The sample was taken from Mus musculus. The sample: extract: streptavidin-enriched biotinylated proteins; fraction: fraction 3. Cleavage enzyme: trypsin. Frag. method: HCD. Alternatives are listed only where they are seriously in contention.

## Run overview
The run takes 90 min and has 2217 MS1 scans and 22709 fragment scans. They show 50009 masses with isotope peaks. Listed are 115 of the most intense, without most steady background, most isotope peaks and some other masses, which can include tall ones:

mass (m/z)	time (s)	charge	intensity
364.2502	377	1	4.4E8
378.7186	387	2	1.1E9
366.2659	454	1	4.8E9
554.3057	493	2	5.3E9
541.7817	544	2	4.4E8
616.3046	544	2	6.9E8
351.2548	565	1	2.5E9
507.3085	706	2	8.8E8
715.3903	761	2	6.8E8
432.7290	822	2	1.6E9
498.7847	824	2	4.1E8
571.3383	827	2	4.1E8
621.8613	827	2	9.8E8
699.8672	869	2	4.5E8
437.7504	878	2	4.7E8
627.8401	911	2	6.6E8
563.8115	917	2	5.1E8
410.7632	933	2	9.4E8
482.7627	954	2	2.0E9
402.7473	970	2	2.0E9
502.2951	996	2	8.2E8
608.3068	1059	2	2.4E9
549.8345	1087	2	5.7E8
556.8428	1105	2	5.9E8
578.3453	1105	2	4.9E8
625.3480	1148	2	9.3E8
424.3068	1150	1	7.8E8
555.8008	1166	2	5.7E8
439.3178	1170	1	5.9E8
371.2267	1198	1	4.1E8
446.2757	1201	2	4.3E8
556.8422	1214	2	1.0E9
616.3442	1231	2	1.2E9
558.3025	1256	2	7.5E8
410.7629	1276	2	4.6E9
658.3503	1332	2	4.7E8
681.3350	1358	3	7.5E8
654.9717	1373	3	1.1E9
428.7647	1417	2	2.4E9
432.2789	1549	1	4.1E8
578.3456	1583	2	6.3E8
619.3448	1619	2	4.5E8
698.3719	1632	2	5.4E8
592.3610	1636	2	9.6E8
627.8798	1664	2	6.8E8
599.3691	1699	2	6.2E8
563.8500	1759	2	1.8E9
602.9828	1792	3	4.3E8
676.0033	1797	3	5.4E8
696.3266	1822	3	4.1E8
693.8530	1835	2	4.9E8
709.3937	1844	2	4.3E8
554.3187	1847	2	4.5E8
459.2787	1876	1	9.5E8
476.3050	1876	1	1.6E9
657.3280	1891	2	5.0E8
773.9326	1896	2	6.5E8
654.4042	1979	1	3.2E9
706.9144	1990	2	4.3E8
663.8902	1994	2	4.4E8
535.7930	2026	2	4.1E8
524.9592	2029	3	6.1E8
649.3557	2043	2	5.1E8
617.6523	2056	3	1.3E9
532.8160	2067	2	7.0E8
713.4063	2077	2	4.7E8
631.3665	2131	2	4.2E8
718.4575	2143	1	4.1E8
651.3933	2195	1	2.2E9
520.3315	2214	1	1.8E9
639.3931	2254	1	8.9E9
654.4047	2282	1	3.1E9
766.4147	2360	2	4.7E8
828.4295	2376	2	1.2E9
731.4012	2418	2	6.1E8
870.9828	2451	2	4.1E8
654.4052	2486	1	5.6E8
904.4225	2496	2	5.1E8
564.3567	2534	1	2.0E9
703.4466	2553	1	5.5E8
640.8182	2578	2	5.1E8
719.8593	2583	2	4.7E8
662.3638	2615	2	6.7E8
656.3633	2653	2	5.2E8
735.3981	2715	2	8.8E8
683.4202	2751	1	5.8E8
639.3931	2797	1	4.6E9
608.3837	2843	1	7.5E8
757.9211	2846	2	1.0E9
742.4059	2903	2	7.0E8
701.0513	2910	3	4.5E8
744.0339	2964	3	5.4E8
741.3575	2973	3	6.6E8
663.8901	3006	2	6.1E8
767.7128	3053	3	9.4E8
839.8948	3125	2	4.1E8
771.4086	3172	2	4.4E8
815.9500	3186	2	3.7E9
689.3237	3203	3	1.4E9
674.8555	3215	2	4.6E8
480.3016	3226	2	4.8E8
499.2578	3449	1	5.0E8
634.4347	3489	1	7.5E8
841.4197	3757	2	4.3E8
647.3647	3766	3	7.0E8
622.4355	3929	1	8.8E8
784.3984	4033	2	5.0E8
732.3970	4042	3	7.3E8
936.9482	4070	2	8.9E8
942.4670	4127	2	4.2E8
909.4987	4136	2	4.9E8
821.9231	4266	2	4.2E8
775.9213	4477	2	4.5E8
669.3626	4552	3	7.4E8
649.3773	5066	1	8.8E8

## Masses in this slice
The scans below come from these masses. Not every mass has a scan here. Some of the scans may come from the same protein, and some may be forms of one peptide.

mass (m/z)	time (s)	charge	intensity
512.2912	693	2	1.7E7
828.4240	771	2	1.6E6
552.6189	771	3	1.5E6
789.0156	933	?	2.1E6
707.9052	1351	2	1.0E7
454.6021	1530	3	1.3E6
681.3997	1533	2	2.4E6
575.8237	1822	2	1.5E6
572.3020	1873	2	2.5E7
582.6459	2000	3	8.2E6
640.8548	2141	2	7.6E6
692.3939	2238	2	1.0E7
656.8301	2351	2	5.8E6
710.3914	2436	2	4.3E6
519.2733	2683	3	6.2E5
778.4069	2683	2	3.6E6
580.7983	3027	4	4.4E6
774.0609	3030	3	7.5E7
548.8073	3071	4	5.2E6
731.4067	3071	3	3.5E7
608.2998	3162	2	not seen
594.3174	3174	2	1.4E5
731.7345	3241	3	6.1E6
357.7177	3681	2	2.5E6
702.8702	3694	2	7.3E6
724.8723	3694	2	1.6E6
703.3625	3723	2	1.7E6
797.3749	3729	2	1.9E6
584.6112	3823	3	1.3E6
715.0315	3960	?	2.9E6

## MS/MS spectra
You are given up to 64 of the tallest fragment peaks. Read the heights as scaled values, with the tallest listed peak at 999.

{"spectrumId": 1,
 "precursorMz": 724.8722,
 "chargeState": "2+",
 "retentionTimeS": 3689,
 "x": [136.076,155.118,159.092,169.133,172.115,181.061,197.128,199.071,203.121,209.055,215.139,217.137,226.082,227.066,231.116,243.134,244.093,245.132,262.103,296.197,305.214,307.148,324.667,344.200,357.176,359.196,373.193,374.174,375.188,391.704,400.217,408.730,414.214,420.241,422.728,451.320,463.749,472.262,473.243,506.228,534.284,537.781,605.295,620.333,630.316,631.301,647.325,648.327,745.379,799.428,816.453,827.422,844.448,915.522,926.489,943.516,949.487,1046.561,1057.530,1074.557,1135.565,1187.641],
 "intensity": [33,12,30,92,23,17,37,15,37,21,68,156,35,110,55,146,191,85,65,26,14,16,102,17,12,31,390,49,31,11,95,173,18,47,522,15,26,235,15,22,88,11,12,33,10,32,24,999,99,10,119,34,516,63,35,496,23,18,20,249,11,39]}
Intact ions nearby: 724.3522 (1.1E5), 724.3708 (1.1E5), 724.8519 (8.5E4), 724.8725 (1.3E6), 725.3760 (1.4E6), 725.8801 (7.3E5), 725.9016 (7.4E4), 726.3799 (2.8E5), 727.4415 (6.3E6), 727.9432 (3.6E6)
Top hit: [+304.2071]-DNNPVVMLEN
How sure: firm
From: Pyruvate dehydrogenase E1 component subunit beta, mitochondrial (Pdhb, Q9D051)
Explained peaks: 262.103 -> y(2); 375.188 -> y(3); 506.228 -> y(4); 605.295 -> y(5); 420.241 -> b(1); 534.284 -> b(2); 648.327 -> b(3); 745.379 -> b(4); 844.448 -> b(5); 943.516 -> b(6); 1074.557 -> b(7); 1187.641 -> b(8); 244.093 -> y(2)-H2O; 357.176 -> y(3)-H2O; 630.316 -> b(3)-H2O; 631.301 -> b(3)-NH3; 827.422 -> b(5)-NH3; 926.489 -> b(6)-NH3; 1057.530 -> b(7)-NH3; 620.333 -> a(3); 816.453 -> a(5); 915.522 -> a(6); 1046.561 -> a(7); 169.133 -> internal PV-CO; 197.128 -> internal PV; 203.121 -> internal VM-CO; 215.139 -> internal LE-CO; 217.137 -> internal ML-CO; 231.116 -> internal VM; 243.134 -> internal LE; 245.132 -> internal ML; 296.197 -> internal PVV; 344.200 -> internal VML; 374.174 -> internal MLE; 473.243 -> internal VMLE; 305.214 -> intact tag

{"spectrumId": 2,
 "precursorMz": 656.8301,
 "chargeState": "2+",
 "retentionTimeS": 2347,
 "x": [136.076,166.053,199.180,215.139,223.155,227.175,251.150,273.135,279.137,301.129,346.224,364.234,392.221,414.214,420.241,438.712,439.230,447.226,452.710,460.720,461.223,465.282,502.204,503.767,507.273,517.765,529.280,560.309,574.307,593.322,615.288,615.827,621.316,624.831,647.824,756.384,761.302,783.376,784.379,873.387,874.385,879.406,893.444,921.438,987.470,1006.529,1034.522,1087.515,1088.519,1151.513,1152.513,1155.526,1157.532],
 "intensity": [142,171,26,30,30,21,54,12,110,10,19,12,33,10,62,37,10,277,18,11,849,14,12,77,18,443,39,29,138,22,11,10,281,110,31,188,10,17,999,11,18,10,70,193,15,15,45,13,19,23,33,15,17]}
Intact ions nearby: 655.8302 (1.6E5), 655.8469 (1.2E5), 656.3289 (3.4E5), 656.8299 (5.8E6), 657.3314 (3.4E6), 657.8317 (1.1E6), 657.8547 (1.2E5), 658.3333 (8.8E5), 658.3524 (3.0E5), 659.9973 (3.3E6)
Top hit: [+304.2071]-DSNYHLLM[+15.9949]
How sure: firm
From: Glutamate dehydrogenase 1, mitochondrial (Glud1, P26443)
Explained peaks: 166.053 -> y(1); 279.137 -> y(2); 392.221 -> y(3); 529.280 -> y(4); 420.241 -> b(1); 507.273 -> b(2); 621.316 -> b(3); 784.379 -> b(4); 921.438 -> b(5); 461.223 -> b(5)²⁺; 1034.522 -> b(6); 517.765 -> b(6)²⁺; 574.307 -> b(7)²⁺; 215.139 -> y(2)-CH4SO; 465.282 -> y(4)-CH4SO; 452.710 -> b(5)-NH3²⁺; 593.322 -> a(3); 756.384 -> a(4); 893.444 -> a(5); 1006.529 -> a(6); 624.831 -> parent-CH4SO²⁺; 647.824 -> parent-H2O²⁺; 199.180 -> internal LL-CO; 223.155 -> internal HL-CO; 227.175 -> internal LL; 251.150 -> internal HL; 273.135 -> internal YH-CO; 301.129 -> internal YH; 364.234 -> internal HLL; 414.214 -> internal YHL; 502.204 -> internal SNYH; 136.076 -> Y immonium

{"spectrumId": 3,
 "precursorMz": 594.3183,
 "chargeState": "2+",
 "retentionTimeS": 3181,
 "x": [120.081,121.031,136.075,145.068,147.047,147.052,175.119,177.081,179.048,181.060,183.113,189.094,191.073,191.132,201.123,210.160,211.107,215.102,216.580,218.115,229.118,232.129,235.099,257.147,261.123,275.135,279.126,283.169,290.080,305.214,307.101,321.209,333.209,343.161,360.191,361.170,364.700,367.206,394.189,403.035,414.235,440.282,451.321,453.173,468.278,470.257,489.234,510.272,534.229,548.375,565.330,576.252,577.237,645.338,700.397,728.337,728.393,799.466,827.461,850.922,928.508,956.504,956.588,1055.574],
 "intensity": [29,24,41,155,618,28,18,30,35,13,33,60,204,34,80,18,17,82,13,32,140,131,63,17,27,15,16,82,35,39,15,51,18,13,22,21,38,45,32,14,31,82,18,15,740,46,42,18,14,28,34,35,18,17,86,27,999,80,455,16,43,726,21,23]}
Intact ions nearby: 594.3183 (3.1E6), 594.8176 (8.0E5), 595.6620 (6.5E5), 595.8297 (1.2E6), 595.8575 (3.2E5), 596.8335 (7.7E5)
Top hit: [+304.2071]-YPYVEVN
How sure: firm
From: UDP-glucose:glycoprotein glucosyltransferase 1 (Uggt1, Q6P5E4)
Explained peaks: 232.129 -> y(2); 361.170 -> y(3); 468.278 -> b(1); 565.330 -> b(2); 728.393 -> b(3); 827.461 -> b(4); 956.504 -> b(5); 1055.574 -> b(6); 215.102 -> y(2)-NH3; 343.161 -> y(3)-H2O; 440.282 -> a(1); 700.397 -> a(3); 799.466 -> a(4); 928.508 -> a(5); 201.123 -> internal VE-CO; 211.107 -> internal VE-H2O; 229.118 -> internal VE; 261.123 -> internal PY; 360.191 -> internal PYV; 489.234 -> internal PYVE; 136.075 -> Y immonium; 305.214 -> intact tag

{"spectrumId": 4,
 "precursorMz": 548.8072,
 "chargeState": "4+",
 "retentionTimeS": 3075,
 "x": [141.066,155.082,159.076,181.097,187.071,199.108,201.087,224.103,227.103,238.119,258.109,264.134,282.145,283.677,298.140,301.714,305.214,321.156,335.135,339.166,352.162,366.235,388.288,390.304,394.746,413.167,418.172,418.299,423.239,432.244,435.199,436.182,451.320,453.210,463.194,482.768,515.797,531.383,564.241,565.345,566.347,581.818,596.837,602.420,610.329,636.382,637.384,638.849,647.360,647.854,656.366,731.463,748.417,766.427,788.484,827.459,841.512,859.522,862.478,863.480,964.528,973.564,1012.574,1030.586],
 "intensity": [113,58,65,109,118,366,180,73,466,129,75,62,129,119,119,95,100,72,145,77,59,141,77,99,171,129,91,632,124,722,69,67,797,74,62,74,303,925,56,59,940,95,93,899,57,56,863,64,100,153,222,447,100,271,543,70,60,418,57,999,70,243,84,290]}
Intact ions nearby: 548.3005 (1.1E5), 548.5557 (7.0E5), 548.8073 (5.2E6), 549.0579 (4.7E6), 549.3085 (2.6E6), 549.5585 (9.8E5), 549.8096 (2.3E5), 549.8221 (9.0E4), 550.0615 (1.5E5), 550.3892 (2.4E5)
Top hit: [+304.2071]-IIAEGANGPTTPEADK[+304.2071]
How sure: firm
From: Glutamate dehydrogenase 1, mitochondrial (Glud1, P26443)
Explained peaks: 451.320 -> y(1); 566.347 -> y(2); 283.677 -> y(2)²⁺; 637.384 -> y(3); 766.427 -> y(4); 863.480 -> y(5); 432.244 -> y(5)²⁺; 964.528 -> y(6); 482.768 -> y(6)²⁺; 581.818 -> y(8)²⁺; 610.329 -> y(9)²⁺; 418.299 -> b(1); 531.383 -> b(2); 602.420 -> b(3); 731.463 -> b(4); 788.484 -> b(5); 859.522 -> b(6); 973.564 -> b(7); 1030.586 -> b(8); 748.417 -> y(4)-H2O; 423.239 -> y(5)-H2O²⁺; 841.512 -> b(6)-H2O; 1012.574 -> b(8)-H2O; 390.304 -> a(1); 155.082 -> internal GP; 159.076 -> internal EG-CO; 181.097 -> internal PT-H2O; 187.071 -> internal EG; 199.108 -> internal PT; 201.087 -> internal AE; 227.103 -> internal PE; 258.109 -> internal AEG; 298.140 -> internal PEA; 413.167 -> internal PEAD; 305.214 -> intact tag

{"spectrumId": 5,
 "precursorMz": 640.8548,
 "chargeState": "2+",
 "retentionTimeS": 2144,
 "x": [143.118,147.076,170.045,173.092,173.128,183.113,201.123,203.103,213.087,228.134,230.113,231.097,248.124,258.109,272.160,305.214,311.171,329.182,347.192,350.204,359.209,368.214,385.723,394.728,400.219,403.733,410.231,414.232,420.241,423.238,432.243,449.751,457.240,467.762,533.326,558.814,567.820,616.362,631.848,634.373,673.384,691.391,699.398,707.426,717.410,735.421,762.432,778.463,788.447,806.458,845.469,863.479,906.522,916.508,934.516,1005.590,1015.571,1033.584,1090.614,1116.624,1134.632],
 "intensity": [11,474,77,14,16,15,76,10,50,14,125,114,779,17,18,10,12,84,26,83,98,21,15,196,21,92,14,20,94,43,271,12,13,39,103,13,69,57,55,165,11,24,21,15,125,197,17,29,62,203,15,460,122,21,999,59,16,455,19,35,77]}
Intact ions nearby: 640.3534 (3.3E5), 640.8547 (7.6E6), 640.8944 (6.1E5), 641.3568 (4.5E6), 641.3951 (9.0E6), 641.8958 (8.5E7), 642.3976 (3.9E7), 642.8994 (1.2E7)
Top hit: [+304.2071]-DLTTAGAVTQ
How sure: firm
From: Large ribosomal subunit protein eL20 (Rpl18a, P62717)
Explained peaks: 147.076 -> y(1); 248.124 -> y(2); 347.192 -> y(3); 420.241 -> b(1); 533.326 -> b(2); 634.373 -> b(3); 735.421 -> b(4); 806.458 -> b(5); 863.479 -> b(6); 934.516 -> b(7); 1033.584 -> b(8); 1134.632 -> b(9); 230.113 -> y(2)-H2O; 231.097 -> y(2)-NH3; 329.182 -> y(3)-H2O; 400.219 -> y(4)-H2O; 457.240 -> y(5)-H2O; 616.362 -> b(3)-H2O; 717.410 -> b(4)-H2O; 788.447 -> b(5)-H2O; 845.469 -> b(6)-H2O; 916.508 -> b(7)-H2O; 1015.571 -> b(8)-H2O; 1116.624 -> b(9)-H2O; 707.426 -> a(4); 778.463 -> a(5); 906.522 -> a(7); 1005.590 -> a(8); 631.848 -> parent-H2O²⁺; 173.092 -> internal TA; 173.128 -> internal VT-CO; 183.113 -> internal VT-H2O; 201.123 -> internal VT; 203.103 -> internal TT; 228.134 -> internal GAV; 272.160 -> internal AVT; 305.214 -> intact tag

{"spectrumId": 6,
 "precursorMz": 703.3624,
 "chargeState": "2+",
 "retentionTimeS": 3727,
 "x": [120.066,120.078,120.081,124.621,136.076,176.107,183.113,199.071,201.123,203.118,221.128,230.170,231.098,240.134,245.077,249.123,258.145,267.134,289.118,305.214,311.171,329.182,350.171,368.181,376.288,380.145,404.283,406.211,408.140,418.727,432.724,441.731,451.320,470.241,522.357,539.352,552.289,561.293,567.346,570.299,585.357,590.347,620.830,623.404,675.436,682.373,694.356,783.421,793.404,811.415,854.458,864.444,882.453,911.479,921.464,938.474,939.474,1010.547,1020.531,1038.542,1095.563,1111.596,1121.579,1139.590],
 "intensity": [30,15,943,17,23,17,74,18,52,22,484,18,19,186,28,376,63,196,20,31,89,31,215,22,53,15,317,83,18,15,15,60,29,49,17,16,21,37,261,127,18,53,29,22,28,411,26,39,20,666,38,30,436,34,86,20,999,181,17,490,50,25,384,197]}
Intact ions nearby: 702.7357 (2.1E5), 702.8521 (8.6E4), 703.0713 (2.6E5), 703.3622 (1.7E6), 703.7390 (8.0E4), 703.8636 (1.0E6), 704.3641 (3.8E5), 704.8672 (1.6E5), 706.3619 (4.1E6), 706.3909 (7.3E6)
Top hit: [+304.2071]-VYN[+0.9840]EAGVTFT
How sure: firm
From: Glutamate dehydrogenase 1, mitochondrial (Glud1, P26443)
Explained peaks: 120.066 -> y(1); 267.134 -> y(2); 368.181 -> y(3); 404.283 -> b(1); 567.346 -> b(2); 682.373 -> b(3); 811.415 -> b(4); 882.453 -> b(5); 939.474 -> b(6); 1038.542 -> b(7); 1139.590 -> b(8); 249.123 -> y(2)-H2O; 350.171 -> y(3)-H2O; 793.404 -> b(4)-H2O; 864.444 -> b(5)-H2O; 921.464 -> b(6)-H2O; 1020.531 -> b(7)-H2O; 1121.579 -> b(8)-H2O; 376.288 -> a(1); 539.352 -> a(2); 783.421 -> a(4); 854.458 -> a(5); 911.479 -> a(6); 1010.547 -> a(7); 1111.596 -> a(8); 694.356 -> parent-H2O²⁺; 183.113 -> internal VT-H2O; 201.123 -> internal VT; 240.134 -> internal GVT-H2O; 245.077 -> internal N[+0.9840]E; 258.145 -> internal GVT; 329.182 -> internal AGVT; 408.140 -> internal YN[+0.9840]E; 120.081 -> F immonium; 136.076 -> Y immonium; 305.214 -> intact tag

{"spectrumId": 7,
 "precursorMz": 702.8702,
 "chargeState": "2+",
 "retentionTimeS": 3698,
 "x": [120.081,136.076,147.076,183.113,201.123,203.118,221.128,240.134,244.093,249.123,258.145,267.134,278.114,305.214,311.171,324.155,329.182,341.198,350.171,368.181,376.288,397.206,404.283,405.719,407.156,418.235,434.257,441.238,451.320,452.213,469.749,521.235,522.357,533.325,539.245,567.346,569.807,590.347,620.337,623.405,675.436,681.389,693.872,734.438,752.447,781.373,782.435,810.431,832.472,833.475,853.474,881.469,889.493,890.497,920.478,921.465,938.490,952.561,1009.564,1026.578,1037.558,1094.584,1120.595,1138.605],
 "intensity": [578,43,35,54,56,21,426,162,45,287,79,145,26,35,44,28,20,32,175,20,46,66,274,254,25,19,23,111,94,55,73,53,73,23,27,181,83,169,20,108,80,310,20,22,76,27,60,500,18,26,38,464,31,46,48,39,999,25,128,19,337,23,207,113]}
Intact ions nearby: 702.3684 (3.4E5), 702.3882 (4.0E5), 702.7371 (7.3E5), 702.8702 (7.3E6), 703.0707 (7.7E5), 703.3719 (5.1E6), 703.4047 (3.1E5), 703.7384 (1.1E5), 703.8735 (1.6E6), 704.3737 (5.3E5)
Against scan 6, this peptide measures about 0.98 Da lighter. Shared peaks include scan 6's b(1), b(2), y(2) and y(3). Shifted by that mass: that scan's b(3) to 681.389, b(4) to 810.431, b(5) to 881.469, b(6) to 938.490, b(7) to 1037.558.
Top hit: [+304.2071]-VYNEAGVTFT
How sure: firm
From: Glutamate dehydrogenase 1, mitochondrial (Glud1, P26443)
Explained peaks: 267.134 -> y(2); 368.181 -> y(3); 404.283 -> b(1); 567.346 -> b(2); 681.389 -> b(3); 810.431 -> b(4); 881.469 -> b(5); 938.490 -> b(6); 1037.558 -> b(7); 1138.605 -> b(8); 249.123 -> y(2)-H2O; 350.171 -> y(3)-H2O; 920.478 -> b(6)-H2O; 921.465 -> b(6)-NH3; 1120.595 -> b(8)-H2O; 376.288 -> a(1); 782.435 -> a(4); 853.474 -> a(5); 1009.564 -> a(7); 693.872 -> parent-H2O²⁺; 183.113 -> internal VT-H2O; 201.123 -> internal VT; 240.134 -> internal GVT-H2O; 244.093 -> internal NE; 258.145 -> internal GVT; 278.114 -> internal YN; 329.182 -> internal AGVT; 407.156 -> internal YNE; 120.081 -> F immonium; 136.076 -> Y immonium; 305.214 -> intact tag

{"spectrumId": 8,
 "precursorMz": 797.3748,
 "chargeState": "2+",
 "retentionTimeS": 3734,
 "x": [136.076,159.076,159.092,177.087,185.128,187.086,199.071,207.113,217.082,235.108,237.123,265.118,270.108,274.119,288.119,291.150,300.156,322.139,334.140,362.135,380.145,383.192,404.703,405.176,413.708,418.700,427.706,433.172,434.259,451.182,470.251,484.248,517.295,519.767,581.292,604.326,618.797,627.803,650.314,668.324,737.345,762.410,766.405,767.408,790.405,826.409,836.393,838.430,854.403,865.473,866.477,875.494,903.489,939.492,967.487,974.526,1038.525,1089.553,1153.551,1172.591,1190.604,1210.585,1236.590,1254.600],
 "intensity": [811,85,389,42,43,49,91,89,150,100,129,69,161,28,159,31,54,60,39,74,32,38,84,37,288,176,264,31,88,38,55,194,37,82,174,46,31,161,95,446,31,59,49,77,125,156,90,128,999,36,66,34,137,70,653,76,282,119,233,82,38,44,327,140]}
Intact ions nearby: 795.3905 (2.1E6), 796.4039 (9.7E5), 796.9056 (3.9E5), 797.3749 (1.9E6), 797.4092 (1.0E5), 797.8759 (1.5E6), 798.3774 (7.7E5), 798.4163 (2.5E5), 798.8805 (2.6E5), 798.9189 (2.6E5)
Top hit: [+304.2071]-EM[+15.9949]SWIADTYAS
How sure: firm
From: Glutamate dehydrogenase 1, mitochondrial (Glud1, P26443)
Explained peaks: 177.087 -> y(2); 434.259 -> b(1); 581.292 -> b(2); 668.324 -> b(3); 854.403 -> b(4); 967.487 -> b(5); 1038.525 -> b(6); 1153.551 -> b(7); 1254.600 -> b(8); 159.076 -> y(2)-H2O; 322.139 -> y(3)-H2O; 517.295 -> b(2)-CH4SO; 604.326 -> b(3)-CH4SO; 650.314 -> b(3)-H2O; 790.405 -> b(4)-CH4SO; 836.393 -> b(4)-H2O; 903.489 -> b(5)-CH4SO; 974.526 -> b(6)-CH4SO; 1089.553 -> b(7)-CH4SO; 1190.604 -> b(8)-CH4SO; 1236.590 -> b(8)-H2O; 826.409 -> a(4); 939.492 -> a(5); 185.128 -> internal IA; 199.071 -> internal DT-H2O; 207.113 -> internal YA-CO; 217.082 -> internal DT; 235.108 -> internal YA; 237.123 -> internal TY-CO; 265.118 -> internal TY; 270.108 -> internal ADT-H2O; 274.119 -> internal SW; 288.119 -> internal ADT; 300.156 -> internal IAD; 362.135 -> internal DTY-H2O; 380.145 -> internal DTY; 451.182 -> internal ADTY; 136.076 -> Y immonium; 159.092 -> W immonium

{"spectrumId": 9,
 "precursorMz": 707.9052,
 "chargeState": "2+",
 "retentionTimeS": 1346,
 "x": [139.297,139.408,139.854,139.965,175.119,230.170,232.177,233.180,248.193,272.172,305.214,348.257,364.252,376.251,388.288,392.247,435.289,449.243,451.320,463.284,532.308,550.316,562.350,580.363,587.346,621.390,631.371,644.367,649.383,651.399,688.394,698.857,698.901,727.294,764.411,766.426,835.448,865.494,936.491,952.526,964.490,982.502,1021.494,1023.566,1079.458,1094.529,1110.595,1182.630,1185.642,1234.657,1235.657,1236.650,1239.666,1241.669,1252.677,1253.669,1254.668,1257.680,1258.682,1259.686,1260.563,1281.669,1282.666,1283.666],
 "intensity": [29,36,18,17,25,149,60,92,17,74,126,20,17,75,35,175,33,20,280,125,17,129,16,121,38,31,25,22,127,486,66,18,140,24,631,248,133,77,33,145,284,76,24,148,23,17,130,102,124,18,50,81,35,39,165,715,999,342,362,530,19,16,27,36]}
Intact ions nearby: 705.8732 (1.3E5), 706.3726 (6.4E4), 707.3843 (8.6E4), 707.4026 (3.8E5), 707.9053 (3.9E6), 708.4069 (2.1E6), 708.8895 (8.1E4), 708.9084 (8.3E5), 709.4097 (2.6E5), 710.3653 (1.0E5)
Top hit: [+304.2071]-SASVDAEK[+304.2071]
How sure: firm
From: Cullin-4B (Cul4b, A2A432) (or a close relative)
Explained peaks: 451.320 -> y(1); 580.363 -> y(2); 651.399 -> y(3); 766.426 -> y(4); 865.494 -> y(5); 952.526 -> y(6); 1023.566 -> y(7); 392.247 -> b(1); 463.284 -> b(2); 550.316 -> b(3); 649.383 -> b(4); 764.411 -> b(5); 835.448 -> b(6); 964.490 -> b(7); 562.350 -> y(2)-H2O; 532.308 -> b(3)-H2O; 631.371 -> b(4)-H2O; 364.252 -> a(1); 435.289 -> a(2); 621.390 -> a(4); 936.491 -> a(7); 698.901 -> parent-H2O²⁺; 305.214 -> intact tag

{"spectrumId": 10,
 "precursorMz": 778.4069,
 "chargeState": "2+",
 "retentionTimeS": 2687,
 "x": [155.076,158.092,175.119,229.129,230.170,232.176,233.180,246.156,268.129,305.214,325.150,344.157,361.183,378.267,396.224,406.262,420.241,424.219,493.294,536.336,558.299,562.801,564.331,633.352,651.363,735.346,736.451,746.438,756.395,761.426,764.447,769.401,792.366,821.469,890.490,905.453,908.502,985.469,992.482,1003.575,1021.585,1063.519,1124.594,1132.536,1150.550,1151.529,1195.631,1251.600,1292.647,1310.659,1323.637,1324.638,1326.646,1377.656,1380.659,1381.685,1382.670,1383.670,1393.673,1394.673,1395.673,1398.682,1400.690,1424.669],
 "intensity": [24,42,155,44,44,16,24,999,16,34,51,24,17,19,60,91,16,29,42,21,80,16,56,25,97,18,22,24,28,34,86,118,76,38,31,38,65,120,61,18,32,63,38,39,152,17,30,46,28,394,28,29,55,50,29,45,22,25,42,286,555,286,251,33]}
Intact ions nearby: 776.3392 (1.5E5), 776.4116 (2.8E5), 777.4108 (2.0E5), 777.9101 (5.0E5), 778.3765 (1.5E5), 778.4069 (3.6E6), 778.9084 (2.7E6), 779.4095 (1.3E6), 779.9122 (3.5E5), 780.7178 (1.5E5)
Top hit: [+304.2071]-TSASIGSLCADAR
How sure: firm
From: Myelin proteolipid protein (Plp1, P60202)
Explained peaks: 175.119 -> y(1); 246.156 -> y(2); 361.183 -> y(3); 735.346 -> y(7); 792.366 -> y(8); 905.453 -> y(9); 992.482 -> y(10); 1063.519 -> y(11); 1150.550 -> y(12); 406.262 -> b(1); 493.294 -> b(2); 564.331 -> b(3); 651.363 -> b(4); 764.447 -> b(5); 821.469 -> b(6); 908.502 -> b(7); 1021.585 -> b(8); 1124.594 -> b(9); 1195.631 -> b(10); 1310.659 -> b(11); 1381.685 -> b(12); 158.092 -> y(1)-NH3; 229.129 -> y(2)-NH3; 344.157 -> y(3)-NH3; 1132.536 -> y(12)-H2O; 633.352 -> b(4)-H2O; 746.438 -> b(5)-H2O; 890.490 -> b(7)-H2O; 1003.575 -> b(8)-H2O; 1292.647 -> b(11)-H2O; 378.267 -> a(1); 536.336 -> a(3); 736.451 -> a(5); 769.401 -> parent-H2O²⁺; 305.214 -> intact tag

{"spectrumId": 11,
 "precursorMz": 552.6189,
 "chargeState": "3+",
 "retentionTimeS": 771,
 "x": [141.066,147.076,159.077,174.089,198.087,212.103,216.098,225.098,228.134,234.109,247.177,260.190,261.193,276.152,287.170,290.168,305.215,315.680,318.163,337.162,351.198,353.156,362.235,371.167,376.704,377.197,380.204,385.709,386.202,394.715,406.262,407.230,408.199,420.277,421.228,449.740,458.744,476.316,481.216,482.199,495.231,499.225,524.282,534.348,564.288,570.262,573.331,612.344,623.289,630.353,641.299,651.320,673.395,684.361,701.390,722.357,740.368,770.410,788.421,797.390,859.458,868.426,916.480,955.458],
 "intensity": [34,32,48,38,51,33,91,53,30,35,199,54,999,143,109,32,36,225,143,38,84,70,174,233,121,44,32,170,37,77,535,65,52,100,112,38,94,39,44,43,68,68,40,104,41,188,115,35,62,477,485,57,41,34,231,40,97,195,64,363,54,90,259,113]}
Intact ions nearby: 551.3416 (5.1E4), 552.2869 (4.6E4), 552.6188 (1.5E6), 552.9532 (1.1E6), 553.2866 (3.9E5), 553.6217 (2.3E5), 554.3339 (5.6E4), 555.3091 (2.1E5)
Top hit: [+304.2071]-GPNGASAGVAAQHSQ
How sure: firm
From: Pyruvate dehydrogenase E1 component subunit beta, mitochondrial (Pdhb, Q9D051)
Explained peaks: 147.076 -> y(1); 234.109 -> y(2); 371.167 -> y(3); 499.225 -> y(4); 570.262 -> y(5); 641.299 -> y(6); 740.368 -> y(7); 797.390 -> y(8); 868.426 -> y(9); 955.458 -> y(10); 362.235 -> b(1); 573.331 -> b(3); 630.353 -> b(4); 701.390 -> b(5); 788.421 -> b(6); 859.458 -> b(7); 916.480 -> b(8); 216.098 -> y(2)-H2O; 353.156 -> y(3)-H2O; 481.216 -> y(4)-H2O; 482.199 -> y(4)-NH3; 623.289 -> y(6)-H2O; 722.357 -> y(7)-H2O; 612.344 -> b(4)-H2O; 684.361 -> b(5)-NH3; 770.410 -> b(6)-H2O; 673.395 -> a(5); 141.066 -> internal AS-H2O; 159.077 -> internal AS; 212.103 -> internal PN; 225.098 -> internal HS; 228.134 -> internal AGV; 337.162 -> internal AQH; 408.199 -> internal AAQH; 305.215 -> intact tag

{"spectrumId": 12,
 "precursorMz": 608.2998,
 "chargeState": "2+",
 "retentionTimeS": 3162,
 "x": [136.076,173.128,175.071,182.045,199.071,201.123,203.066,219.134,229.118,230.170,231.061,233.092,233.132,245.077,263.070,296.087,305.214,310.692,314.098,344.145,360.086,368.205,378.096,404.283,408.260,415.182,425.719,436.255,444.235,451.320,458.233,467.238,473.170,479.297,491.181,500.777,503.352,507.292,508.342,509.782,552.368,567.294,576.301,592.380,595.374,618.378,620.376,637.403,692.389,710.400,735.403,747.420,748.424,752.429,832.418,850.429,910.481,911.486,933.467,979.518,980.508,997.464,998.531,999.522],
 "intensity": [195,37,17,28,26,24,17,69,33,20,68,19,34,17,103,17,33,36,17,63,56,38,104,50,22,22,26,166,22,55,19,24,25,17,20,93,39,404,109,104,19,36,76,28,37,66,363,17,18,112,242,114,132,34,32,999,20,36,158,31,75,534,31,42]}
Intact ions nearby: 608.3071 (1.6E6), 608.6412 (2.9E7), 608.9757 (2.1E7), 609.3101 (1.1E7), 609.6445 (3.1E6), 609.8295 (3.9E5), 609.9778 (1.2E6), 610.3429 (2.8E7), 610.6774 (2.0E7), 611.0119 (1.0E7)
Top hit: [+304.2071]-MALDDM[+15.9949]IS
How sure: firm
From: T-complex protein 1 subunit gamma (Cct3, P80318)
Explained peaks: 219.134 -> y(2); 436.255 -> b(1); 507.292 -> b(2); 620.376 -> b(3); 735.403 -> b(4); 850.429 -> b(5); 997.464 -> b(6); 201.123 -> y(2)-H2O; 832.418 -> b(5)-H2O; 933.467 -> b(6)-CH4SO; 408.260 -> a(1); 479.297 -> a(2); 592.380 -> a(3); 576.301 -> parent-CH4SO²⁺; 203.066 -> internal DD-CO; 229.118 -> internal LD; 231.061 -> internal DD; 263.070 -> internal DM[+15.9949]; 344.145 -> internal LDD; 378.096 -> internal DDM[+15.9949]; 415.182 -> internal ALDD; 491.181 -> internal LDDM[+15.9949]; 305.214 -> intact tag

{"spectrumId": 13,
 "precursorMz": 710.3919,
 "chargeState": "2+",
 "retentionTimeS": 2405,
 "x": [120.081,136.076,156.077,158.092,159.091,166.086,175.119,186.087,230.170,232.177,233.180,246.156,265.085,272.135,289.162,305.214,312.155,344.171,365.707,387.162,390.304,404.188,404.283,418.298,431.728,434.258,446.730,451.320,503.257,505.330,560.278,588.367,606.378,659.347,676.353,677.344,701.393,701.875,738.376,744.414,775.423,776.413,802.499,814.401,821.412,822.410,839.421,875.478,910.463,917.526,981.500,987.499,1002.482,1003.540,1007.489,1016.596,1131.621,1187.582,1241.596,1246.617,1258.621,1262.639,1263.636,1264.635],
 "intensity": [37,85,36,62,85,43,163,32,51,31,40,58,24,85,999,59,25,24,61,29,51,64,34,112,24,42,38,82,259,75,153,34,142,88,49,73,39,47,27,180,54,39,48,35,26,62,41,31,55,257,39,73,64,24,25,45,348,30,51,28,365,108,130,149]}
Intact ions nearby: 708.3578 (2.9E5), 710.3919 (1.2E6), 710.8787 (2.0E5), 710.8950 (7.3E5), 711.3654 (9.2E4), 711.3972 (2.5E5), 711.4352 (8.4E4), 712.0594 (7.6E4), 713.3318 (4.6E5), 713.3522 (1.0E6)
Top hit: [+304.2071]-ISTPVDVN[+0.9840]NR
How sure: firm
From: T-complex protein 1 subunit gamma (Cct3, P80318)
Explained peaks: 175.119 -> y(1); 289.162 -> y(2); 404.188 -> y(3); 503.257 -> y(4); 814.401 -> y(7); 1002.482 -> y(9); 418.298 -> b(1); 505.330 -> b(2); 606.378 -> b(3); 802.499 -> b(5); 917.526 -> b(6); 1016.596 -> b(7); 1131.621 -> b(8); 158.092 -> y(1)-NH3; 272.135 -> y(2)-NH3; 387.162 -> y(3)-NH3; 588.367 -> b(3)-H2O; 390.304 -> a(1); 701.393 -> parent-H2O²⁺; 701.875 -> parent-NH3²⁺; 312.155 -> internal PVD; 305.214 -> intact tag

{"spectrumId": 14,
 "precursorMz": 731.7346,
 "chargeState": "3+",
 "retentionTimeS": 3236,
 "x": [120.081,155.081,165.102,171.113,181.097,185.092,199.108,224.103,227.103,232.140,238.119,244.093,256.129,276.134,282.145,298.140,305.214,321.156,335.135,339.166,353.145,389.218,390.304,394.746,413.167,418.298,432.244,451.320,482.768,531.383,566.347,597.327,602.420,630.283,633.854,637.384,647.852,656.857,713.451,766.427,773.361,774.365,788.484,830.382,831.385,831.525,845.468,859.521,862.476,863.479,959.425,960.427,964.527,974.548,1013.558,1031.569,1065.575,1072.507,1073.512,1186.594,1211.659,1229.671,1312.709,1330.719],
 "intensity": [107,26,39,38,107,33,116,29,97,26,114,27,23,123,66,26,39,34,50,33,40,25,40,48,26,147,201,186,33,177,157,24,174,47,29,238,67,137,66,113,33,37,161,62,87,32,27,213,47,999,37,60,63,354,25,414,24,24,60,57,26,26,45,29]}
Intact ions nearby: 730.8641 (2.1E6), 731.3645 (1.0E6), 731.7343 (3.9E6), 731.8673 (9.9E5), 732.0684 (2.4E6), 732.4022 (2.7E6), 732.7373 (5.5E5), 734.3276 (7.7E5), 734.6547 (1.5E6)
Relative to scan 4, this peptide measures about 0.98 Da heavier. Recurring here: that scan's y(1), y(2), y(3), y(4), y(5), y(5)²⁺, y(6) and y(6)²⁺. Shifted by that mass: that scan's b(7) to 974.548, b(8) to 1031.569.
Top hit: [+304.2071]-IIAEGAN[+0.9840]GPTTPEADK[+304.2071]
How sure: firm
From: Glutamate dehydrogenase 1, mitochondrial (Glud1, P26443)
Explained peaks: 451.320 -> y(1); 566.347 -> y(2); 637.384 -> y(3); 766.427 -> y(4); 863.479 -> y(5); 432.244 -> y(5)²⁺; 964.527 -> y(6); 482.768 -> y(6)²⁺; 1065.575 -> y(7); 418.298 -> b(1); 531.383 -> b(2); 602.420 -> b(3); 788.484 -> b(5); 859.521 -> b(6); 974.548 -> b(7); 1031.569 -> b(8); 1229.671 -> b(10); 1330.719 -> b(11); 845.468 -> y(5)-H2O; 713.451 -> b(4)-H2O; 1013.558 -> b(8)-H2O; 1211.659 -> b(10)-H2O; 1312.709 -> b(11)-H2O; 390.304 -> a(1); 831.525 -> a(6); 155.081 -> internal GP; 171.113 -> internal PT-CO; 181.097 -> internal PT-H2O; 199.108 -> internal PT; 227.103 -> internal PE; 238.119 -> internal GPT-H2O; 244.093 -> internal GAN[+0.9840]; 256.129 -> internal GPT; 298.140 -> internal PEA; 413.167 -> internal PEAD; 305.214 -> intact tag

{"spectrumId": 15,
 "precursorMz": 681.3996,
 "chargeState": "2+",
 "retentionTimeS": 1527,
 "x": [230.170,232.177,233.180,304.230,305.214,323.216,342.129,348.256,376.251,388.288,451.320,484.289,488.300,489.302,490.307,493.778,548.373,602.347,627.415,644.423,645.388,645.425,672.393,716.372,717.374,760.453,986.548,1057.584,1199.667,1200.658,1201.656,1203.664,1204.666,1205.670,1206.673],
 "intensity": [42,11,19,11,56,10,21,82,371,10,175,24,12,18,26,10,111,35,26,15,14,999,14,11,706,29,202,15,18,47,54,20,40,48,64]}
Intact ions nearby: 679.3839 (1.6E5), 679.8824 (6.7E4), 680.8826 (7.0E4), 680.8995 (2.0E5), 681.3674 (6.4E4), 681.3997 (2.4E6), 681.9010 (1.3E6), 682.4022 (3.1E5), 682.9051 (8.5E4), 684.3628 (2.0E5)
Top hit: [+304.2071]-APEDPPK[+304.2071]
How sure: firm
From: Small ribosomal subunit protein mS31 (Mrps31, Q61733)
Explained peaks: 451.320 -> y(1); 548.373 -> y(2); 645.425 -> y(3); 760.453 -> y(4); 986.548 -> y(6); 493.778 -> y(6)²⁺; 376.251 -> b(1); 602.347 -> b(3); 717.374 -> b(4); 627.415 -> y(3)-H2O; 348.256 -> a(1); 672.393 -> parent-H2O²⁺; 342.129 -> internal PED; 305.214 -> intact tag

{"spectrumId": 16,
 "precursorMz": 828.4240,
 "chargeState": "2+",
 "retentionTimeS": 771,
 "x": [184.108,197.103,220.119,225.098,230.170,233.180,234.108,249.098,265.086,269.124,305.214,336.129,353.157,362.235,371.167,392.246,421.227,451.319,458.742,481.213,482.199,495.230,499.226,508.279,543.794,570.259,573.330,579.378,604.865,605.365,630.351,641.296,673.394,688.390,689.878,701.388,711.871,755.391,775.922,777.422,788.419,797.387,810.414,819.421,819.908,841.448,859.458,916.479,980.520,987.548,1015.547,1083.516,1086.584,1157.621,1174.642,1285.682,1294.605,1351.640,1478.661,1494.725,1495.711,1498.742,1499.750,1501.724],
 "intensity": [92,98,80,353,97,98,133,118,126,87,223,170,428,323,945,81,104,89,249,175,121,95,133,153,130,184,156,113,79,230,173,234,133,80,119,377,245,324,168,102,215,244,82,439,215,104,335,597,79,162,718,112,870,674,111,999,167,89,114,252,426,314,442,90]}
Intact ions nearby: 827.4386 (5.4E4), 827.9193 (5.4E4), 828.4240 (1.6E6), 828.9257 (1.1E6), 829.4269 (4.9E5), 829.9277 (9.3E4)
The same neutral mass as scan 11, in a different charge state and at about the same time. The peaks in common include that scan's b(7), b(8), y(2), y(3), y(4), y(5), y(6) and y(8).
Top hit: [+304.2071]-GPNGASAGVAAQHSQ
How sure: firm
From: Pyruvate dehydrogenase E1 component subunit beta, mitochondrial (Pdhb, Q9D051)
Explained peaks: 234.108 -> y(2); 371.167 -> y(3); 499.226 -> y(4); 570.259 -> y(5); 641.296 -> y(6); 797.387 -> y(8); 1083.516 -> y(12); 1294.605 -> y(14); 362.235 -> b(1); 573.330 -> b(3); 630.351 -> b(4); 701.388 -> b(5); 788.419 -> b(6); 859.458 -> b(7); 916.479 -> b(8); 1015.547 -> b(9); 1086.584 -> b(10); 1157.621 -> b(11); 1285.682 -> b(12); 711.871 -> b(13)²⁺; 755.391 -> b(14)²⁺; 353.157 -> y(3)-H2O; 481.213 -> y(4)-H2O; 482.199 -> y(4)-NH3; 841.448 -> b(7)-H2O; 673.394 -> a(5); 987.548 -> a(9); 819.421 -> parent-H2O²⁺; 819.908 -> parent-NH3²⁺; 197.103 -> internal HS-CO; 225.098 -> internal HS; 269.124 -> internal PNG; 305.214 -> intact tag

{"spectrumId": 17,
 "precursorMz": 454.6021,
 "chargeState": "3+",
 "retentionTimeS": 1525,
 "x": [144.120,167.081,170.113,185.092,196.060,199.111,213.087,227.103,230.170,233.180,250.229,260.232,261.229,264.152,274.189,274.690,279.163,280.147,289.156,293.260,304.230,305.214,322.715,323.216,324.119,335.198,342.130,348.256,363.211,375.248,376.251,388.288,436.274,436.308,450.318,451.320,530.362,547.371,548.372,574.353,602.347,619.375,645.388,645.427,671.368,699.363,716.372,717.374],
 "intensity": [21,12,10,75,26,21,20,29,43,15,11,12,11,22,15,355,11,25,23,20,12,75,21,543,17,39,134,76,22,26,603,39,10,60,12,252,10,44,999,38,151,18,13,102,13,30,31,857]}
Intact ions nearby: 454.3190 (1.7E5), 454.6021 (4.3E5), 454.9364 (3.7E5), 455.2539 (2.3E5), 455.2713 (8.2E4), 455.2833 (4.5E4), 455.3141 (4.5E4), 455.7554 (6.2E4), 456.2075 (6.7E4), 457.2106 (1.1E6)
Same neutral mass as scan 15, in a different charge state and at about the same time. Recurring here: scan 15's b(1), b(3), b(4), y(1), y(2) and y(3).
Top hit: [+304.2071]-APEDPPK[+304.2071]
How sure: good
From: Small ribosomal subunit protein mS31 (Mrps31, Q61733)
Explained peaks: 451.320 -> y(1); 548.372 -> y(2); 274.690 -> y(2)²⁺; 645.427 -> y(3); 323.216 -> y(3)²⁺; 376.251 -> b(1); 602.347 -> b(3); 717.374 -> b(4); 530.362 -> y(2)-H2O; 699.363 -> b(4)-H2O; 348.256 -> a(1); 574.353 -> a(3); 185.092 -> internal DP-CO; 213.087 -> internal DP; 227.103 -> internal PE; 324.119 -> internal PED-H2O; 342.130 -> internal PED; 305.214 -> intact tag

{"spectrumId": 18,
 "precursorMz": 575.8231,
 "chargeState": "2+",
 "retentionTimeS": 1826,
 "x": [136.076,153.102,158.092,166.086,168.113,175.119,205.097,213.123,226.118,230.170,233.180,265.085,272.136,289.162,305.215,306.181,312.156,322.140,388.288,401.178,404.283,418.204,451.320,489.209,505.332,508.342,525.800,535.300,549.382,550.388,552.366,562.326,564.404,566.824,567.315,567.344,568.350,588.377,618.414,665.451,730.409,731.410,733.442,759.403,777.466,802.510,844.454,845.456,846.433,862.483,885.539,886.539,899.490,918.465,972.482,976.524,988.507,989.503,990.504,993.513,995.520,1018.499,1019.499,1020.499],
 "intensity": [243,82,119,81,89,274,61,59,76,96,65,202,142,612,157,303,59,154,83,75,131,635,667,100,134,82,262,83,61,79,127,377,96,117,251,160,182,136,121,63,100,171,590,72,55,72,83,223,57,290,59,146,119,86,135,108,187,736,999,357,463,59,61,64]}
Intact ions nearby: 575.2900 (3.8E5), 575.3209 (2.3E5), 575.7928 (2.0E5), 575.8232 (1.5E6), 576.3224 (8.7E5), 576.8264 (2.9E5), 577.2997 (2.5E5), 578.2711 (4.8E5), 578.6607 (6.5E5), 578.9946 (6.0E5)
Top hit: [+304.2071]-SLLDENR
How sure: firm
From: Cullin-4B (Cul4b, A2A432)
Explained peaks: 175.119 -> y(1); 289.162 -> y(2); 418.204 -> y(3); 759.403 -> y(6); 505.332 -> b(2); 618.414 -> b(3); 733.442 -> b(4); 862.483 -> b(5); 976.524 -> b(6); 158.092 -> y(1)-NH3; 272.136 -> y(2)-NH3; 401.178 -> y(3)-NH3; 567.315 -> parent-NH3²⁺; 305.215 -> intact tag

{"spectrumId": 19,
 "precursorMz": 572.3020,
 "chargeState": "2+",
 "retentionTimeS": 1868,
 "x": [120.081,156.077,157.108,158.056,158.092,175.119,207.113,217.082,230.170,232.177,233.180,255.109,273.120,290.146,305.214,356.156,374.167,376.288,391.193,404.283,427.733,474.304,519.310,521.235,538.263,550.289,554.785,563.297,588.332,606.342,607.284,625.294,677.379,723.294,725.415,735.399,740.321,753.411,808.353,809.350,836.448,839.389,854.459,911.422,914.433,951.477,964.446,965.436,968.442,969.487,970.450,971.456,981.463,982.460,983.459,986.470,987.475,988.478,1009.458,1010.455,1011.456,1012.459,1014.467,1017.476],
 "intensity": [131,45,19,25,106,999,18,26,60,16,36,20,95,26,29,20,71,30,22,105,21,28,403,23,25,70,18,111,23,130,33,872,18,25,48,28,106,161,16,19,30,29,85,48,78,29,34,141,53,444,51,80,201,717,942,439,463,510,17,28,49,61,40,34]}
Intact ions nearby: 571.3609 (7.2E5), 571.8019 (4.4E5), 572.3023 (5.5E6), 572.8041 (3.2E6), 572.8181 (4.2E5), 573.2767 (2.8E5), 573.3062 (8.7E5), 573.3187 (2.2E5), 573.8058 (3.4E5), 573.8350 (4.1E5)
Top hit: [+304.2071]-VDSFTDR
How sure: firm
From: Protein phosphatase 1E (Ppm1e, Q80TL0)
Explained peaks: 175.119 -> y(1); 290.146 -> y(2); 391.193 -> y(3); 538.263 -> y(4); 625.294 -> y(5); 740.321 -> y(6); 404.283 -> b(1); 519.310 -> b(2); 606.342 -> b(3); 753.411 -> b(4); 854.459 -> b(5); 969.487 -> b(6); 157.108 -> y(1)-H2O; 158.092 -> y(1)-NH3; 273.120 -> y(2)-NH3; 374.167 -> y(3)-NH3; 521.235 -> y(4)-NH3; 607.284 -> y(5)-H2O; 723.294 -> y(6)-NH3; 588.332 -> b(3)-H2O; 735.399 -> b(4)-H2O; 836.448 -> b(5)-H2O; 951.477 -> b(6)-H2O; 376.288 -> a(1); 725.415 -> a(4); 563.297 -> parent-H2O²⁺; 217.082 -> internal TD; 120.081 -> F immonium; 305.214 -> intact tag

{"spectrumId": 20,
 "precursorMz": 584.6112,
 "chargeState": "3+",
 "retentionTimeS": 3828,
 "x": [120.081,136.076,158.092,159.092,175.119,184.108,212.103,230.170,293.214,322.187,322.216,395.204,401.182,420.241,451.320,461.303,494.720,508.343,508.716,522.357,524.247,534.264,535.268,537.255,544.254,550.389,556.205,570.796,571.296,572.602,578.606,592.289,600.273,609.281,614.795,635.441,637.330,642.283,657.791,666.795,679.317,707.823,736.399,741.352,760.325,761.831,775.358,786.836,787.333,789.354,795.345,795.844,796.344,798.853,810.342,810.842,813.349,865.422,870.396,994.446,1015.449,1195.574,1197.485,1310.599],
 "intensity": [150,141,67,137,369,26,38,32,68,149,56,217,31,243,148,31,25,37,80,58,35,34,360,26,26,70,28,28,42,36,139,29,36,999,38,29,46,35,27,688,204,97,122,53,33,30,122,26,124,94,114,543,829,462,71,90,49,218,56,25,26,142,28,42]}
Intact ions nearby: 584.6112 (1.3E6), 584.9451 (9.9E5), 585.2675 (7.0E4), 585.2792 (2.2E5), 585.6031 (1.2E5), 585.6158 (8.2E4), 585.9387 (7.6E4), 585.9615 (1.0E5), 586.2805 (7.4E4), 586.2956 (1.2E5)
Top hit: [+304.2071]-DDGSWEVIEGYR and a sodium ion in place of a proton (+21.982 Da), position not fixed by the fragments
How sure: good
From: Glutamate dehydrogenase 1, mitochondrial (Glud1, P26443)
Explained peaks: 175.119 -> y(1); 395.204 -> y(3); 524.247 -> y(4); 637.330 -> y(5); 736.399 -> y(6); 537.255 -> y(8)²⁺; 609.281 -> y(10)²⁺; 666.795 -> y(11)²⁺; 420.241 -> b(1); 535.268 -> b(2); 592.289 -> b(3); 679.317 -> b(4); 158.092 -> y(1)-NH3; 870.396 -> y(7)-NH3; 600.273 -> y(10)-H2O²⁺; 657.791 -> y(11)-H2O²⁺; 578.606 -> parent-H2O³⁺; 136.076 -> Y immonium; 159.092 -> W immonium

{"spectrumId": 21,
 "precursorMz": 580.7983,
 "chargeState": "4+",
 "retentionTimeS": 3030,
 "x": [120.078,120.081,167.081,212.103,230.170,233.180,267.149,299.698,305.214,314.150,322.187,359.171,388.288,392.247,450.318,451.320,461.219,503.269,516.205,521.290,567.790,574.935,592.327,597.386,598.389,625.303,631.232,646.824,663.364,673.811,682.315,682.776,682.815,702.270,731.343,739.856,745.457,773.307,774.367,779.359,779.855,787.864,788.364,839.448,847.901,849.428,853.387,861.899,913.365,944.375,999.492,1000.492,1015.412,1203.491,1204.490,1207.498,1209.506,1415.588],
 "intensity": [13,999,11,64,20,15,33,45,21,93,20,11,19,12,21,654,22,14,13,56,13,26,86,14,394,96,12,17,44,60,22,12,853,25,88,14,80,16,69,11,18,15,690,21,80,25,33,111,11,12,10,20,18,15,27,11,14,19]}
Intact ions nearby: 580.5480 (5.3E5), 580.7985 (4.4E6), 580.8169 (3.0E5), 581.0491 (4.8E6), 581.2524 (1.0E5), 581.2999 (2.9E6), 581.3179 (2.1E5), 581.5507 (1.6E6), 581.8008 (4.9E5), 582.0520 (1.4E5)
Top hit: [+304.2071]-SEAAADREDDPNFFK[+304.2071]
How sure: firm
From: Glutamate dehydrogenase 1, mitochondrial (Glud1, P26443)
Explained peaks: 451.320 -> y(1); 598.389 -> y(2); 299.698 -> y(2)²⁺; 745.457 -> y(3); 392.247 -> b(1); 521.290 -> b(2); 592.327 -> b(3); 663.364 -> b(4); 849.428 -> b(6); 503.269 -> b(7)²⁺; 567.790 -> b(8)²⁺; 625.303 -> b(9)²⁺; 682.815 -> b(10)²⁺; 731.343 -> b(11)²⁺; 788.364 -> b(12)²⁺; 861.899 -> b(13)²⁺; 673.811 -> b(10)-H2O²⁺; 779.359 -> b(12)-H2O²⁺; 779.855 -> b(12)-NH3²⁺; 853.387 -> b(13)-NH3²⁺; 212.103 -> internal PN; 359.171 -> internal PNF; 516.205 -> internal DRED; 120.081 -> F immonium; 305.214 -> intact tag

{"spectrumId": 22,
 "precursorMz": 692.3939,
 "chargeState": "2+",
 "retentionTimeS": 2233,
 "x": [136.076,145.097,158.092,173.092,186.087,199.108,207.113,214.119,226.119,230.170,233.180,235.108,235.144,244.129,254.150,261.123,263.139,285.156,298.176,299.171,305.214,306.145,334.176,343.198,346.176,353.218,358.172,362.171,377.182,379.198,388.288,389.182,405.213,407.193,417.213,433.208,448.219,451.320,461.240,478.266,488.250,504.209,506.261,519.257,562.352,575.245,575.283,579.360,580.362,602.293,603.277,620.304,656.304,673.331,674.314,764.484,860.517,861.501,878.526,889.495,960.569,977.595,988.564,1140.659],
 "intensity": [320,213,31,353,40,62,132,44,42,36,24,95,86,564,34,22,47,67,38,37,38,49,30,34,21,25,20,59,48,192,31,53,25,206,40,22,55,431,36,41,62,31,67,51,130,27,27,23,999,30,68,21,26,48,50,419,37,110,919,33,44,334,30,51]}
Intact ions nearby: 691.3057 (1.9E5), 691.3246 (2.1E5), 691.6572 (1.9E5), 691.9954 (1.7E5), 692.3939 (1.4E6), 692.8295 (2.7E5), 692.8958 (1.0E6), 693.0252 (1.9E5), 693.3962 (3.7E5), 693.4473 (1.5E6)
Top hit: TAAYVNAIEK[+304.2071]
How sure: firm
From: Glutamate dehydrogenase 1, mitochondrial (Glud1, P26443)
Explained peaks: 451.320 -> y(1); 580.362 -> y(2); 764.484 -> y(4); 878.526 -> y(5); 977.595 -> y(6); 1140.659 -> y(7); 173.092 -> b(2); 244.129 -> b(3); 407.193 -> b(4); 506.261 -> b(5); 620.304 -> b(6); 562.352 -> y(2)-H2O; 860.517 -> y(5)-H2O; 861.501 -> y(5)-NH3; 960.569 -> y(6)-NH3; 226.119 -> b(3)-H2O; 389.182 -> b(4)-H2O; 488.250 -> b(5)-H2O; 602.293 -> b(6)-H2O; 603.277 -> b(6)-NH3; 673.331 -> b(7)-H2O; 674.314 -> b(7)-NH3; 145.097 -> a(2); 379.198 -> a(4); 478.266 -> a(5); 158.092 -> internal NA-CO; 186.087 -> internal NA; 207.113 -> internal AY-CO; 214.119 -> internal VN; 235.108 -> internal AY; 235.144 -> internal YV-CO; 263.139 -> internal YV; 285.156 -> internal VNA; 299.171 -> internal NAI; 306.145 -> internal AAY; 334.176 -> internal AYV; 377.182 -> internal YVN; 405.213 -> internal AAYV; 448.219 -> internal AYVN; 136.076 -> Y immonium; 305.214 -> intact tag

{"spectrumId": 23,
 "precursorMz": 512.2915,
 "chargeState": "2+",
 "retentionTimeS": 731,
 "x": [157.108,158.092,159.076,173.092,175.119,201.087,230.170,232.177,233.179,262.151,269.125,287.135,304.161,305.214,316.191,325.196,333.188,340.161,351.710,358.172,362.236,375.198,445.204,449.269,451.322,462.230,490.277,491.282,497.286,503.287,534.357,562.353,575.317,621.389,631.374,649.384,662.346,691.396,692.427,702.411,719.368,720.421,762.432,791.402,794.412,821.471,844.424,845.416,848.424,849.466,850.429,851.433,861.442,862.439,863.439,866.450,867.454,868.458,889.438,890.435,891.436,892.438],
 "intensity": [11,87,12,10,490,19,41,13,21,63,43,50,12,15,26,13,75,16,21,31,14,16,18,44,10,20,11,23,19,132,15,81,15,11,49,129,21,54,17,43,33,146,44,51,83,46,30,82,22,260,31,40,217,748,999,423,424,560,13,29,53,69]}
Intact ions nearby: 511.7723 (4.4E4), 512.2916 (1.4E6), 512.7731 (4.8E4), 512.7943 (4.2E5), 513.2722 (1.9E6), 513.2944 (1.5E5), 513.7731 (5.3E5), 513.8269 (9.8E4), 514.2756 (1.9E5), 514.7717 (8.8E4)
Top hit: [+304.2071]-GSLSAER
How sure: firm
From: Lambda-crystallin homolog (Cryl1, Q99KP3)
Explained peaks: 175.119 -> y(1); 304.161 -> y(2); 375.198 -> y(3); 462.230 -> y(4); 575.317 -> y(5); 662.346 -> y(6); 362.236 -> b(1); 449.269 -> b(2); 562.353 -> b(3); 649.384 -> b(4); 720.421 -> b(5); 849.466 -> b(6); 157.108 -> y(1)-H2O; 158.092 -> y(1)-NH3; 287.135 -> y(2)-NH3; 358.172 -> y(3)-NH3; 445.204 -> y(4)-NH3; 631.374 -> b(4)-H2O; 702.411 -> b(5)-H2O; 534.357 -> a(3); 621.389 -> a(4); 692.427 -> a(5); 821.471 -> a(6); 503.287 -> parent-H2O²⁺; 305.214 -> intact tag

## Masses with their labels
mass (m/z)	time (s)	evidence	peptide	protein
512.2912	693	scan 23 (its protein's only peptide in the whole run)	[+304.2071]-GSLSAER	Cryl1 (rests on one peptide)
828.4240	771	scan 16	[+304.2071]-GPNGASAGVAAQHSQ	Pdhb
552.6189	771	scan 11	[+304.2071]-GPNGASAGVAAQHSQ	Pdhb
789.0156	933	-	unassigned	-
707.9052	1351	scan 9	[+304.2071]-SASVDAEK[+304.2071]	Cul4b (or a close relative)
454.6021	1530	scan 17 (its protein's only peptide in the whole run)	[+304.2071]-APEDPPK[+304.2071]	Mrps31 (rests on one peptide)
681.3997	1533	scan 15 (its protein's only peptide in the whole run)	[+304.2071]-APEDPPK[+304.2071]	Mrps31 (rests on one peptide)
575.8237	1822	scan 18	[+304.2071]-SLLDENR	Cul4b
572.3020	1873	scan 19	[+304.2071]-VDSFTDR	Ppm1e
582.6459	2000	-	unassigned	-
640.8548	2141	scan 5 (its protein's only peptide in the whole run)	[+304.2071]-DLTTAGAVTQ	Rpl18a (rests on one peptide)
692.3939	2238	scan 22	TAAYVNAIEK[+304.2071]	Glud1
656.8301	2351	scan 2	[+304.2071]-DSNYHLLM[+15.9949]	Glud1
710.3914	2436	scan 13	[+304.2071]-ISTPVDVN[+0.9840]NR	Cct3
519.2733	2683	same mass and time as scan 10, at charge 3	[+304.2071]-TSASIGSLCADAR	Plp1
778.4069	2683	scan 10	[+304.2071]-TSASIGSLCADAR	Plp1
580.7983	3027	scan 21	[+304.2071]-SEAAADREDDPNFFK[+304.2071]	Glud1
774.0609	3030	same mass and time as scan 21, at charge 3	[+304.2071]-SEAAADREDDPNFFK[+304.2071]	Glud1
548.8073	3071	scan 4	[+304.2071]-IIAEGANGPTTPEADK[+304.2071]	Glud1
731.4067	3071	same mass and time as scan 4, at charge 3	[+304.2071]-IIAEGANGPTTPEADK[+304.2071]	Glud1
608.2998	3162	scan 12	[+304.2071]-MALDDM[+15.9949]IS	Cct3
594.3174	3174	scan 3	[+304.2071]-YPYVEVN	Uggt1
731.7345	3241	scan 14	[+304.2071]-IIAEGAN[+0.9840]GPTTPEADK[+304.2071]	Glud1
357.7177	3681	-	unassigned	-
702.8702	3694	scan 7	[+304.2071]-VYNEAGVTFT	Glud1
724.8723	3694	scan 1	[+304.2071]-DNNPVVMLEN	Pdhb
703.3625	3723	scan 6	[+304.2071]-VYN[+0.9840]EAGVTFT	Glud1
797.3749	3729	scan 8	[+304.2071]-EM[+15.9949]SWIADTYAS	Glud1
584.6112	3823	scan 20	[+304.2071]-DDGSWEVIEGYR with a sodium ion in place of a proton (+21.982 Da); the site is not settled	Glud1
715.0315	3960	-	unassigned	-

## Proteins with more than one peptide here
- Scans 1, 11 and 16: 2 peptides of Pyruvate dehydrogenase E1 component subunit beta, mitochondrial (Pdhb, Q9D051). These scans cover residues 146-160 and 193-202 of its 359 residues.
- Scans 2, 4, 6, 7, 8, 14, 20, 21 and 22: 7 peptides of Glutamate dehydrogenase 1, mitochondrial (Glud1, P26443). These scans cover residues 54-68, 125-136, 232-242, 400-415, 461-468, 536-545 and 549-558 of its 558 residues.
- Scans 9 and 18: 2 peptides of Cullin-4B (Cul4b, A2A432). These scans cover residues 520-526 and 677-684 of its 970 residues. 1 of the peptides could also come from a close relative.
- Scans 12 and 13: 2 peptides of T-complex protein 1 subunit gamma (Cct3, P80318). These scans cover residues 128-135 and 140-149 of its 545 residues.